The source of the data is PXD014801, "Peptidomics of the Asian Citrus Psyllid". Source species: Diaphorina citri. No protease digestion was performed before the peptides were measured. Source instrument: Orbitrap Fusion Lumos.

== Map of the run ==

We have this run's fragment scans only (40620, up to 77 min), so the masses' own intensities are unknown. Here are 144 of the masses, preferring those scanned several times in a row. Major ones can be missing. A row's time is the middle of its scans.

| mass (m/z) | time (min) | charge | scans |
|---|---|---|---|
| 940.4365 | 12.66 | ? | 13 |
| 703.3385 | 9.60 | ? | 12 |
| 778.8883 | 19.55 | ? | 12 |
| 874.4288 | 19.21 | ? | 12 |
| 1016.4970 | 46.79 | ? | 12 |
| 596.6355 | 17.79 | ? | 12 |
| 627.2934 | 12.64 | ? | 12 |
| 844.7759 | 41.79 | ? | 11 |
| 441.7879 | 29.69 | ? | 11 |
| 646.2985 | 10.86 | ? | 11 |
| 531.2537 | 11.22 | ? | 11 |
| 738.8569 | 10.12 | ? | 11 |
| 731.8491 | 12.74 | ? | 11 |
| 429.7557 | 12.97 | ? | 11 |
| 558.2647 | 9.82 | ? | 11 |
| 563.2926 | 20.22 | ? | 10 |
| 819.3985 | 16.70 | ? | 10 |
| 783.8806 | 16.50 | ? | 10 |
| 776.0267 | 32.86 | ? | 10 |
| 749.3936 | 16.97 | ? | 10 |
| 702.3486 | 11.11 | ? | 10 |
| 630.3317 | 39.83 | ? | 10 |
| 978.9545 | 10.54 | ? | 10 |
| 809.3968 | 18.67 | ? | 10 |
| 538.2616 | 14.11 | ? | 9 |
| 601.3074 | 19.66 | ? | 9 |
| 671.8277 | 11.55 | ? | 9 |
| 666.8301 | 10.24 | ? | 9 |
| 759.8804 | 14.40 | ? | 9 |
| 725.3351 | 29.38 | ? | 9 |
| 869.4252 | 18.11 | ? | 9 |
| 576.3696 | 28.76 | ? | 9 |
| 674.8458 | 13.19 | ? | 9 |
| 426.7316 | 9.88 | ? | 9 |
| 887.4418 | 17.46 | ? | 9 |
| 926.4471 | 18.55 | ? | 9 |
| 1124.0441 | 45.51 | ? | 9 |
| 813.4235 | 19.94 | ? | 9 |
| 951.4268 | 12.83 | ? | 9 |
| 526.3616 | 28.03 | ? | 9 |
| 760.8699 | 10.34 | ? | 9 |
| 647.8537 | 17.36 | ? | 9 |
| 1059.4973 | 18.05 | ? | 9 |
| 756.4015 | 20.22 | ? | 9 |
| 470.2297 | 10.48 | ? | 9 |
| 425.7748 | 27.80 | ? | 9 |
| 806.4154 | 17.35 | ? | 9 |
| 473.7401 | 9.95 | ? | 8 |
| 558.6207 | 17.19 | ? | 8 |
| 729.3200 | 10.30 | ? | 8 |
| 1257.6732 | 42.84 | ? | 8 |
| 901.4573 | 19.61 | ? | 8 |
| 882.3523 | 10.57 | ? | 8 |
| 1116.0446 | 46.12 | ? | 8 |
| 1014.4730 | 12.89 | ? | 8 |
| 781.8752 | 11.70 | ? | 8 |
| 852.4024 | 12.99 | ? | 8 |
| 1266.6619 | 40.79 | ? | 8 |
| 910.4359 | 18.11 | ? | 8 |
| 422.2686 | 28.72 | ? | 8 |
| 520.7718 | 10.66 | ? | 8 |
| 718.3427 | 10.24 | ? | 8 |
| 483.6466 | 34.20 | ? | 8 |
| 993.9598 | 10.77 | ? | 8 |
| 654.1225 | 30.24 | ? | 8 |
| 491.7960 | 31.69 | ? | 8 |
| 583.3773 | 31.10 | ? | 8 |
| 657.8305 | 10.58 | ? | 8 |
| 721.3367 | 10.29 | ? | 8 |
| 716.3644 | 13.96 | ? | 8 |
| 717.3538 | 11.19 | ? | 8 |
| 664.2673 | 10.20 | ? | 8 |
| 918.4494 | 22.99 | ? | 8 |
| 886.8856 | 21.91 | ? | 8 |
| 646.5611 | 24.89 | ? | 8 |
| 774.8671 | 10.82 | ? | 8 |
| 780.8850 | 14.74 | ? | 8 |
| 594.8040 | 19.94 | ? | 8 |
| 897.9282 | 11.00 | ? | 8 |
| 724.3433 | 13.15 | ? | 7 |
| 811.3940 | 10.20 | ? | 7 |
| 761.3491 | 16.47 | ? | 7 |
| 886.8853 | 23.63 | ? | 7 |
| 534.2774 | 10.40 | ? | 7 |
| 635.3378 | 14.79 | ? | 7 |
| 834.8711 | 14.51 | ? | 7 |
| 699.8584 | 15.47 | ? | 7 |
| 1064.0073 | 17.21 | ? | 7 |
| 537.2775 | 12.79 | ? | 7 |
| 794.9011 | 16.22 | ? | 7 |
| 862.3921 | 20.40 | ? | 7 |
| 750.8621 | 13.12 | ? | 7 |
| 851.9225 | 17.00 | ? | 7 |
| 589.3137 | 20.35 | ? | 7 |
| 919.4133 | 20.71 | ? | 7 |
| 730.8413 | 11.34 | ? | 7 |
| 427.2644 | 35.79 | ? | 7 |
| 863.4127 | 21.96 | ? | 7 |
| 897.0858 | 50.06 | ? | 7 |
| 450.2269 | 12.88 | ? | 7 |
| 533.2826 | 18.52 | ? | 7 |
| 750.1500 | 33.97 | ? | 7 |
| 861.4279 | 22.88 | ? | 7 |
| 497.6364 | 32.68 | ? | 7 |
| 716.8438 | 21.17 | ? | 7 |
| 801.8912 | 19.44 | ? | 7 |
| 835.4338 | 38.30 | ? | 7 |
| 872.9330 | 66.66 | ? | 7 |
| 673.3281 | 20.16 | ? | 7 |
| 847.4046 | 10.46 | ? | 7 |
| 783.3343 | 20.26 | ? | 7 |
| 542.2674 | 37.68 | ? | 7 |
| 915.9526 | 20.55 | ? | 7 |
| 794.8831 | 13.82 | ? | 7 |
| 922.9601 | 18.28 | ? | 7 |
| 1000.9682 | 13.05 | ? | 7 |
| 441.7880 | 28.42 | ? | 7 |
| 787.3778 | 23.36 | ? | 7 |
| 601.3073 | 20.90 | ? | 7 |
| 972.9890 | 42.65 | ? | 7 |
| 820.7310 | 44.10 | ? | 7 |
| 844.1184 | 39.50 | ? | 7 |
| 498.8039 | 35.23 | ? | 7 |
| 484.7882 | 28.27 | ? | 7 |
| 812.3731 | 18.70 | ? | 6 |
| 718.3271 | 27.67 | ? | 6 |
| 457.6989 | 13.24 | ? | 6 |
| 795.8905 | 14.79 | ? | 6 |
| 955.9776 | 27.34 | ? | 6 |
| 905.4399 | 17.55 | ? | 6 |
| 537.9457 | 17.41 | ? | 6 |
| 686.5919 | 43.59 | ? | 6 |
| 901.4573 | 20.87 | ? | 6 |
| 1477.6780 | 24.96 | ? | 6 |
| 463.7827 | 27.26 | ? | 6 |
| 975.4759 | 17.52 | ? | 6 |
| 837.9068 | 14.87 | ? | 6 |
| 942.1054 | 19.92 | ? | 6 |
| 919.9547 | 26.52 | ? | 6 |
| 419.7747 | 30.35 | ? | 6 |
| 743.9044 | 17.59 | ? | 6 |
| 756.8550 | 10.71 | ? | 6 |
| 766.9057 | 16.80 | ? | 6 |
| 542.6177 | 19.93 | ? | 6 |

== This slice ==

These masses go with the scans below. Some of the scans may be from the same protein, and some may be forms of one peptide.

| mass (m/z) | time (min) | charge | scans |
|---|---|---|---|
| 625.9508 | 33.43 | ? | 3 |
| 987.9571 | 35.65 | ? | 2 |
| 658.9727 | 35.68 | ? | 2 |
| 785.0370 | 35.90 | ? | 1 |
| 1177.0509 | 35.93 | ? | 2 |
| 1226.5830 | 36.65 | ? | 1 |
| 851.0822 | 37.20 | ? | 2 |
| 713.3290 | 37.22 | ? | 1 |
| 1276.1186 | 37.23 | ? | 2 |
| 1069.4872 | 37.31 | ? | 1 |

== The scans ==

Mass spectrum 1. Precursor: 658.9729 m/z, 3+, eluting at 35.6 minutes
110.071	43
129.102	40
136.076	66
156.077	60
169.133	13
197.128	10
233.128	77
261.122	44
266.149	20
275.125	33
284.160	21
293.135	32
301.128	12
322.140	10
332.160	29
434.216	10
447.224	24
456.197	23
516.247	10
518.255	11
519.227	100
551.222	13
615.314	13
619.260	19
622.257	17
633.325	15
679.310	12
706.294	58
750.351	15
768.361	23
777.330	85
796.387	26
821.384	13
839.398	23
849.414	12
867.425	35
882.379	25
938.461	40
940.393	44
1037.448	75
Interpreted peaks: 156.077 [y1] | 293.135 [y2] | 456.197 [y3] | 619.260 [y4] | 706.294 [y5] | 777.330 [y6] | 940.393 [y7] | 1037.448 [y8] | 519.227 [y8²⁺] | 197.128 [b2] | 284.160 [b3] | 633.325 [b6] | 796.387 [b7] | 867.425 [b8] | 938.461 [b9] | 275.125 [y2-H2O] | 266.149 [b3-H2O] | 615.314 [b6-H2O] | 849.414 [b8-H2O] | 169.133 [a2] | 233.128 [int(PY-CO)] | 261.122 [int(PY)] | 301.128 [int(YH)] | 322.140 [int(SYA)] | 332.160 [int(APY)] | 447.224 [int(PSVY)] | 551.222 [int(SYYH)] | 110.071 [imm. H] | 136.076 [imm. Y]
Assignment: VPSVYSYAAPYASYYHH (confidence 0.80); or PVSVYSYAAPYASYYHH (confidence 0.15)
From: Cuticle protein 12.5-like (LOC103511709, A0A1S3D5E8), if the peptide is right

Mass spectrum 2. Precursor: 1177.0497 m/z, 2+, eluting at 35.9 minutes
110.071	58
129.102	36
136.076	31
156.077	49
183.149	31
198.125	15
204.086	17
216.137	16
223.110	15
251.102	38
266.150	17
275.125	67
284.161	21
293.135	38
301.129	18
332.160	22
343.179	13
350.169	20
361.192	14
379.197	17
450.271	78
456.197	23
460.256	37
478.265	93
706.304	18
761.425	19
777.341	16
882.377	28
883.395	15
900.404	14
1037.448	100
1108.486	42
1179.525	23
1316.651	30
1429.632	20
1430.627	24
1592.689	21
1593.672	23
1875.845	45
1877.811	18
Interpreted peaks: 156.077 [y1] | 293.135 [y2] | 456.197 [y3] | 706.304 [y5] | 777.341 [y6] | 1037.448 [y8] | 1108.486 [y9] | 1179.525 [y10] | 1429.632 [y12] | 1592.689 [y13] | 1875.845 [y16] | 216.137 [b2] | 379.197 [b3] | 478.265 [b4] | 761.425 [b7] | 1316.651 [b12] | 275.125 [y2-H2O] | 198.125 [b2-H2O] | 361.192 [b3-H2O] | 460.256 [b4-H2O] | 450.271 [a4] | 223.110 [int(SY-CO)] | 251.102 [int(SY)] | 266.150 [int(VPS-H2O)] | 284.161 [int(VPS)] | 301.129 [int(YH)] | 332.160 [int(APY)] | 350.169 [int(SYV)] | 110.071 [imm. H] | 136.076 [imm. Y] | 1430.627 [y12 13C]
Assignment: KSYVPSVYSYAAPYASYYHH (confidence 0.99)
From: Cuticle protein 12.5-like (LOC103511709, A0A1S3D5E8)

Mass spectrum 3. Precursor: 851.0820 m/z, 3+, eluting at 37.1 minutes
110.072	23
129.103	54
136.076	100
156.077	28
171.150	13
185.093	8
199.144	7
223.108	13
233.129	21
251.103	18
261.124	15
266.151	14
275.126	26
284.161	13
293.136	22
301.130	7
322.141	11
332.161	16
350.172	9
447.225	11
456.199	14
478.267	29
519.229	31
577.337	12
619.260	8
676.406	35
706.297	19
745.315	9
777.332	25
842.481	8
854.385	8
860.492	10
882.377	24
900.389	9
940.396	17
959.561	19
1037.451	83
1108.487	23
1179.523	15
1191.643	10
Compared with scan 2, this peptide measures about 198.14 Da heavier. Shared peaks include that scan's y1, y2, y3, y5, y6, y8, y9 and y10. Moved by the same mass: scan 2's b3 to 577.337 (b5 here), b4 to 676.406 (b6 here), b7 to 959.561 (b9 here).
Interpreted peaks: 156.077 [y1] | 293.136 [y2] | 456.199 [y3] | 619.260 [y4] | 706.297 [y5] | 777.332 [y6] | 940.396 [y7] | 1037.451 [y8] | 519.229 [y8²⁺] | 1108.487 [y9] | 1179.523 [y10] | 199.144 [b2] | 577.337 [b5] | 676.406 [b6] | 860.492 [b8] | 959.561 [b9] | 275.126 [y2-H2O] | 842.481 [b8-H2O] | 1191.643 [b11-H2O] | 171.150 [a2] | 185.093 [int(PS)] | 223.108 [int(SY-CO)] | 233.129 [int(PY-CO)] | 251.103 [int(SY)] | 261.124 [int(PY)] | 266.151 [int(VPS-H2O)] | 284.161 [int(VPS)] | 301.130 [int(YH)] | 322.141 [int(SYA)] | 332.161 [int(APY)] | 350.172 [int(SYV)] | 447.225 [int(SYVP)] | 478.267 [int(VKSY)] | 110.072 [imm. H] | 136.076 [imm. Y]
Assignment: VVKSYVPSVYSYAAPYASYYHH (confidence 0.99)
From: Cuticle protein 12.5-like (LOC103511709, A0A1S3D5E8)

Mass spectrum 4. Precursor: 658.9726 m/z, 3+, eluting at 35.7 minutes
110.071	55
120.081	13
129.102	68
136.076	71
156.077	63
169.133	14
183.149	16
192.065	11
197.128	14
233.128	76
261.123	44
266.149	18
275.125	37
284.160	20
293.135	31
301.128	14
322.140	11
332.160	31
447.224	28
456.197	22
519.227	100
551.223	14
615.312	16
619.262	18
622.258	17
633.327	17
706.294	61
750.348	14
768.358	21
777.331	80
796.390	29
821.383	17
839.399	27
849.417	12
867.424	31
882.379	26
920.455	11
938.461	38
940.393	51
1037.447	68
Compared with scan 2, this peptide measures about 378.19 Da lighter. Recurring here: that scan's y1, y2, y3, y5, y6 and y8. Shifted by that mass: scan 2's b12 to 938.461 (b9 here).
Interpreted peaks: 156.077 [y1] | 293.135 [y2] | 456.197 [y3] | 619.262 [y4] | 706.294 [y5] | 777.331 [y6] | 940.393 [y7] | 1037.447 [y8] | 519.227 [y8²⁺] | 197.128 [b2] | 284.160 [b3] | 633.327 [b6] | 796.390 [b7] | 867.424 [b8] | 938.461 [b9] | 275.125 [y2-H2O] | 266.149 [b3-H2O] | 615.312 [b6-H2O] | 849.417 [b8-H2O] | 920.455 [b9-H2O] | 169.133 [a2] | 233.128 [int(PY-CO)] | 261.123 [int(PY)] | 301.128 [int(YH)] | 322.140 [int(SYA)] | 332.160 [int(APY)] | 447.224 [int(PSVY)] | 551.223 [int(SYYH)] | 110.071 [imm. H] | 136.076 [imm. Y]
Assignment: VPSVYSYAAPYASYYHH (confidence 0.90); or PVSVYSYAAPYASYYHH (confidence 0.05)
From: Cuticle protein 12.5-like (LOC103511709, A0A1S3D5E8)

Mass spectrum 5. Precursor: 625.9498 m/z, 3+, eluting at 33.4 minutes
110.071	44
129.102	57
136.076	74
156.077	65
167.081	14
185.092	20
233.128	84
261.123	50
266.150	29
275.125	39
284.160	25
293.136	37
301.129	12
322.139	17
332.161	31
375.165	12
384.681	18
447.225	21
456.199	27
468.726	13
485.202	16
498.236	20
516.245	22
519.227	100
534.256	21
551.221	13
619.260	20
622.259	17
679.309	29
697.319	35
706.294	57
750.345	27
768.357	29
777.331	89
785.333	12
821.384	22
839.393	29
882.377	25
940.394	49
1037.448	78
Relative to scan 4, the neutral mass is about 99.07 Da lighter. Recurring here: scan 4's y2, y3, y4, y5, y6, y7, y8 and y8²⁺. Moved by the same mass: that scan's b3 to 185.092 (b2 here), b6 to 534.256 (b5 here), b7 to 697.319 (b6 here), b8 to 768.357 (b7 here), b9 to 839.393 (b8 here).
Interpreted peaks: 156.077 [y1] | 293.136 [y2] | 456.199 [y3] | 619.260 [y4] | 706.294 [y5] | 777.331 [y6] | 940.394 [y7] | 1037.448 [y8] | 519.227 [y8²⁺] | 185.092 [b2] | 284.160 [b3] | 447.225 [b4] | 534.256 [b5] | 697.319 [b6] | 768.357 [b7] | 839.393 [b8] | 275.125 [y2-H2O] | 167.081 [b2-H2O] | 266.150 [b3-H2O] | 516.245 [b5-H2O] | 679.309 [b6-H2O] | 750.345 [b7-H2O] | 821.384 [b8-H2O] | 233.128 [int(PY-CO)] | 261.123 [int(PY)] | 301.129 [int(YH)] | 322.139 [int(SYA)] | 332.161 [int(APY)] | 485.202 [int(YSYA)] | 551.221 [int(SYYH)] | 110.071 [imm. H] | 136.076 [imm. Y]
Assignment: PSVYSYAAPYASYYHH (confidence 0.99)
From: Cuticle protein 12.5-like (LOC103511709, A0A1S3D5E8)

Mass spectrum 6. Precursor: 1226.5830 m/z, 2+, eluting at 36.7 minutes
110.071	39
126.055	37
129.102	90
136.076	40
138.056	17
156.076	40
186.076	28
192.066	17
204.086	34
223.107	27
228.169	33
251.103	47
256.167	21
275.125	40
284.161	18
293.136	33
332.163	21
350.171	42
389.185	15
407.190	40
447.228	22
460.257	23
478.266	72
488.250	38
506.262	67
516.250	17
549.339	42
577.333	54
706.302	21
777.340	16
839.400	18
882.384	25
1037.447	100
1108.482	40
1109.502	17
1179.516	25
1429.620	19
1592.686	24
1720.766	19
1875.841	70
Compared with scan 2, the neutral mass is about 99.07 Da heavier. Shared peaks include that scan's y5, y6, y8, y9, y10, y12, y13 and y16. Shifted by that mass: scan 2's b3 to 478.266 (b4 here), b4 to 577.333 (b5 here).
Interpreted peaks: 156.076 [y1] | 293.136 [y2] | 706.302 [y5] | 777.340 [y6] | 1037.447 [y8] | 1108.482 [y9] | 1179.516 [y10] | 1429.620 [y12] | 1592.686 [y13] | 1875.841 [y16] | 228.169 [b2] | 478.266 [b4] | 577.333 [b5] | 275.125 [y2-H2O] | 460.257 [b4-H2O] | 549.339 [a5] | 223.107 [int(SY-CO)] | 251.103 [int(SY)] | 284.161 [int(VPS)] | 332.163 [int(APY)] | 350.171 [int(SYV)] | 110.071 [imm. H] | 136.076 [imm. Y]
Assignment: VKSYVPSVYSYAAPYASYYHH (confidence 0.99)
From: Cuticle protein 12.5-like (LOC103511709, A0A1S3D5E8)

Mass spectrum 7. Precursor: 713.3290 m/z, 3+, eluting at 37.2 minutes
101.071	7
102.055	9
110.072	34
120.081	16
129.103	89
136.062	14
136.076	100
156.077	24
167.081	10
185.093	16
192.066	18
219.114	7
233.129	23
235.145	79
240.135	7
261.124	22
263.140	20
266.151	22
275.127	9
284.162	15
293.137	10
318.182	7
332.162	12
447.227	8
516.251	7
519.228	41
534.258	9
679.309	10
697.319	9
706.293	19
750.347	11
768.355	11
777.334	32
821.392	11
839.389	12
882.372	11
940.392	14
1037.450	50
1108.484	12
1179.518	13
Relative to scan 4, this peptide measures about 163.07 Da heavier. The peaks in common include scan 4's y1, y2, y5, y6, y7, y8 and y8²⁺. Moved by the same mass: that scan's b3 to 447.227 (b4 here).
Interpreted peaks: 156.077 [y1] | 293.137 [y2] | 706.293 [y5] | 777.334 [y6] | 940.392 [y7] | 1037.450 [y8] | 519.228 [y8²⁺] | 1108.484 [y9] | 1179.518 [y10] | 263.140 [b2] | 447.227 [b4] | 275.127 [y2-H2O] | 235.145 [a2] | 167.081 [int(PS-H2O)] | 185.093 [int(PS)] | 233.129 [int(PY-CO)] | 240.135 [int(AAP)] | 261.124 [int(PY)] | 266.151 [int(VPS-H2O)] | 284.162 [int(VPS)] | 332.162 [int(APY)] | 534.258 [int(PSVYS)] | 697.319 [int(PSVYSY)] | 110.072 [imm. H] | 136.076 [imm. Y]
Assignment: YVPSVYSYAAPYASYYHH (confidence 0.99)
From: Cuticle protein 12.5-like (LOC103511709, A0A1S3D5E8)

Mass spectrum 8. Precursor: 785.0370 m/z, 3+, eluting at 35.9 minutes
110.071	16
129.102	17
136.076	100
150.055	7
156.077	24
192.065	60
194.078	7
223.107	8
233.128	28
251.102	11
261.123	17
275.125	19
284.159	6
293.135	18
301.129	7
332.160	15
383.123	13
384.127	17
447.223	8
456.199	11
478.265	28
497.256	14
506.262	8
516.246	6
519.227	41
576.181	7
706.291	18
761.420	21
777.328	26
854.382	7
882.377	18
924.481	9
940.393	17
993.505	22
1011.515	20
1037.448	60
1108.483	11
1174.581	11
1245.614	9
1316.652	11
The same neutral mass as scan 2, in a different charge state and at about the same time. Recurring here: scan 2's b12, y1, y2, y3, y5, y6, y8 and y9.
Interpreted peaks: 156.077 [y1] | 293.135 [y2] | 456.199 [y3] | 706.291 [y5] | 777.328 [y6] | 940.393 [y7] | 1037.448 [y8] | 519.227 [y8²⁺] | 1108.483 [y9] | 478.265 [b4] | 761.420 [b7] | 924.481 [b8] | 1011.515 [b9] | 506.262 [b9²⁺] | 1174.581 [b10] | 1245.614 [b11] | 1316.652 [b12] | 275.125 [y2-H2O] | 993.505 [b9-H2O] | 497.256 [b9-H2O²⁺] | 223.107 [int(SY-CO)] | 233.128 [int(PY-CO)] | 251.102 [int(SY)] | 261.123 [int(PY)] | 284.159 [int(VPS)] | 301.129 [int(YH)] | 332.160 [int(APY)] | 447.223 [int(SYVP)] | 110.071 [imm. H] | 136.076 [imm. Y]
Assignment: KSYVPSVYSYAAPYASYYHH (confidence 0.99)
From: Cuticle protein 12.5-like (LOC103511709, A0A1S3D5E8)

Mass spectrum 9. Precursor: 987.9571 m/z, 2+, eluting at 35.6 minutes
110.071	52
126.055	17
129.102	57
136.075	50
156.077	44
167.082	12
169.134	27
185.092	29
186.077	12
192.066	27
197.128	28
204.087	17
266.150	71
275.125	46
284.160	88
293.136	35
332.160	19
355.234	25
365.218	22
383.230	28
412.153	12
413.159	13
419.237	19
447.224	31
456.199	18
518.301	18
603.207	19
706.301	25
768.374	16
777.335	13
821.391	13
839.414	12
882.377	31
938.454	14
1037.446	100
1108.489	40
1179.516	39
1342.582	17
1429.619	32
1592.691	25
Same neutral mass as scan 4, in a different charge state and at about the same time. The peaks in common include scan 4's b3, b9, y1, y2, y3, y5, y6 and y8.
Interpreted peaks: 156.077 [y1] | 293.136 [y2] | 456.199 [y3] | 706.301 [y5] | 777.335 [y6] | 1037.446 [y8] | 1108.489 [y9] | 1179.516 [y10] | 1342.582 [y11] | 1429.619 [y12] | 1592.691 [y13] | 197.128 [b2] | 284.160 [b3] | 383.230 [b4] | 938.454 [b9] | 275.125 [y2-H2O] | 266.150 [b3-H2O] | 365.218 [b4-H2O] | 169.134 [a2] | 355.234 [a4] | 167.082 [int(PS-H2O)] | 185.092 [int(PS)] | 332.160 [int(APY)] | 447.224 [int(PSVY)] | 110.071 [imm. H] | 136.075 [imm. Y]
Assignment: VPSVYSYAAPYASYYHH (confidence 0.99)
From: Cuticle protein 12.5-like (LOC103511709, A0A1S3D5E8)

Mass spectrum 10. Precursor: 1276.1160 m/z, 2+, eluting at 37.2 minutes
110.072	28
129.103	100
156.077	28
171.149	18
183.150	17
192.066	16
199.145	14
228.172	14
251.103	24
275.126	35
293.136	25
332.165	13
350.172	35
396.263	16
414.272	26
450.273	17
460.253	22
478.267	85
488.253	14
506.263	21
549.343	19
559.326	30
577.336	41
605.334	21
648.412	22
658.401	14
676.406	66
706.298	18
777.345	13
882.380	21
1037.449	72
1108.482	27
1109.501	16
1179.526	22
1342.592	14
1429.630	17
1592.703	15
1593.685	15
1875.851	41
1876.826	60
The same neutral mass as scan 3, in a different charge state and at about the same time. Recurring here: that scan's b6, y1, y2, y5, y6, y8, y9 and y10.
Interpreted peaks: 156.077 [y1] | 293.136 [y2] | 706.298 [y5] | 777.345 [y6] | 1037.449 [y8] | 1108.482 [y9] | 1179.526 [y10] | 1342.592 [y11] | 1429.630 [y12] | 1592.703 [y13] | 1875.851 [y16] | 199.145 [b2] | 414.272 [b4] | 577.336 [b5] | 676.406 [b6] | 605.334 [b11²⁺] | 275.126 [y2-H2O] | 396.263 [b4-H2O] | 559.326 [b5-H2O] | 658.401 [b6-H2O] | 171.149 [a2] | 549.343 [a5] | 648.412 [a6] | 228.172 [int(VK)] | 251.103 [int(SY)] | 332.165 [int(APY)] | 350.172 [int(SYV)] | 478.267 [int(VKSY)] | 110.072 [imm. H]
Assignment: VVKSYVPSVYSYAAPYASYYHH (confidence 0.99)
From: Cuticle protein 12.5-like (LOC103511709, A0A1S3D5E8)

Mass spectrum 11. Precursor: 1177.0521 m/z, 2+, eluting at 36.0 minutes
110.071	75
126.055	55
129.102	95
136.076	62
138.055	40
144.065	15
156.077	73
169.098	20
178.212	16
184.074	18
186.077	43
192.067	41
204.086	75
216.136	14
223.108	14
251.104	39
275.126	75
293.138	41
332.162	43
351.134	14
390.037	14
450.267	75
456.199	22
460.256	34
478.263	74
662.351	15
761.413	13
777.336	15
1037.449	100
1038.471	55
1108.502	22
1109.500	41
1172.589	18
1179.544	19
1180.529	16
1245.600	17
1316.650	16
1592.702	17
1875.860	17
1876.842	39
Same neutral mass as scan 8, at another charge and at about the same time. Recurring here: scan 8's b11, b12, y1, y2, y3, y6, y8 and y9.
Interpreted peaks: 156.077 [y1] | 293.138 [y2] | 456.199 [y3] | 777.336 [y6] | 1037.449 [y8] | 1108.502 [y9] | 1179.544 [y10] | 1592.702 [y13] | 1875.860 [y16] | 216.136 [b2] | 478.263 [b4] | 662.351 [b6] | 761.413 [b7] | 1245.600 [b11] | 1316.650 [b12] | 275.126 [y2-H2O] | 460.256 [b4-H2O] | 169.098 [int(AP)] | 223.108 [int(SY-CO)] | 251.104 [int(SY)] | 332.162 [int(APY)] | 110.071 [imm. H] | 136.076 [imm. Y]
Assignment: KSYVPSVYSYAAPYASYYHH (confidence 0.99)
From: Cuticle protein 12.5-like (LOC103511709, A0A1S3D5E8)

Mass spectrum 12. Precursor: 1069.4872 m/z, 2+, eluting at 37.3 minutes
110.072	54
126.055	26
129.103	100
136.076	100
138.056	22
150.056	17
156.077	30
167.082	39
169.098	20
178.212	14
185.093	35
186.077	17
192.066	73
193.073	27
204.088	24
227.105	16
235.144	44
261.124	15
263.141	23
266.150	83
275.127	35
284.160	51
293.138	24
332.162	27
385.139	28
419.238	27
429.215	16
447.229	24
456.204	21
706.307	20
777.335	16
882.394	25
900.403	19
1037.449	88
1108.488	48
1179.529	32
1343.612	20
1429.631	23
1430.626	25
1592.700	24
Same neutral mass as scan 7, in a different charge state and at about the same time. Shared peaks include that scan's b4, y1, y2, y5, y6, y8, y9 and y10.
Interpreted peaks: 156.077 [y1] | 293.138 [y2] | 456.204 [y3] | 706.307 [y5] | 777.335 [y6] | 1037.449 [y8] | 1108.488 [y9] | 1179.529 [y10] | 1429.631 [y12] | 1592.700 [y13] | 263.141 [b2] | 447.229 [b4] | 275.127 [y2-H2O] | 429.215 [b4-H2O] | 1343.612 [b12-H2O] | 235.144 [a2] | 167.082 [int(PS-H2O)] | 169.098 [int(AP)] | 185.093 [int(PS)] | 261.124 [int(PY)] | 266.150 [int(VPS-H2O)] | 284.160 [int(VPS)] | 332.162 [int(APY)] | 110.072 [imm. H] | 136.076 [imm. Y] | 1430.626 [y12 13C]
Assignment: YVPSVYSYAAPYASYYHH (confidence 0.99)
From: Cuticle protein 12.5-like (LOC103511709, A0A1S3D5E8)

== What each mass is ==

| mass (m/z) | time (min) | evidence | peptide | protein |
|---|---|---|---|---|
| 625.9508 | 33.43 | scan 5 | PSVYSYAAPYASYYHH | Cuticle protein 12.5-like (A0A1S3D5E8) |
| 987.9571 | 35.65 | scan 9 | VPSVYSYAAPYASYYHH | Cuticle protein 12.5-like (A0A1S3D5E8) |
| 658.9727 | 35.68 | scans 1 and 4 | VPSVYSYAAPYASYYHH | Cuticle protein 12.5-like (A0A1S3D5E8) |
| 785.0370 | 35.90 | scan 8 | KSYVPSVYSYAAPYASYYHH | Cuticle protein 12.5-like (A0A1S3D5E8) |
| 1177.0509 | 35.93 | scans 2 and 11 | KSYVPSVYSYAAPYASYYHH | Cuticle protein 12.5-like (A0A1S3D5E8) |
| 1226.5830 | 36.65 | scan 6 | VKSYVPSVYSYAAPYASYYHH | Cuticle protein 12.5-like (A0A1S3D5E8) |
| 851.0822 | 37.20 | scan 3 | VVKSYVPSVYSYAAPYASYYHH | Cuticle protein 12.5-like (A0A1S3D5E8) |
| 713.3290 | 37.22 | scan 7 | YVPSVYSYAAPYASYYHH | Cuticle protein 12.5-like (A0A1S3D5E8) |
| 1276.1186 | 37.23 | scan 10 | VVKSYVPSVYSYAAPYASYYHH | Cuticle protein 12.5-like (A0A1S3D5E8) |
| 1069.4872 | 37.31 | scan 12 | YVPSVYSYAAPYASYYHH | Cuticle protein 12.5-like (A0A1S3D5E8) |

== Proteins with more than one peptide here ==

- Scans 2, 3, 4, 5, 6, 7, 8, 9, 10, 11 and 12: 6 peptides of Cuticle protein 12.5-like (LOC103511709, A0A1S3D5E8). These scans cover residues 134-155 of its 155 residues. Scan 1 may belong here too.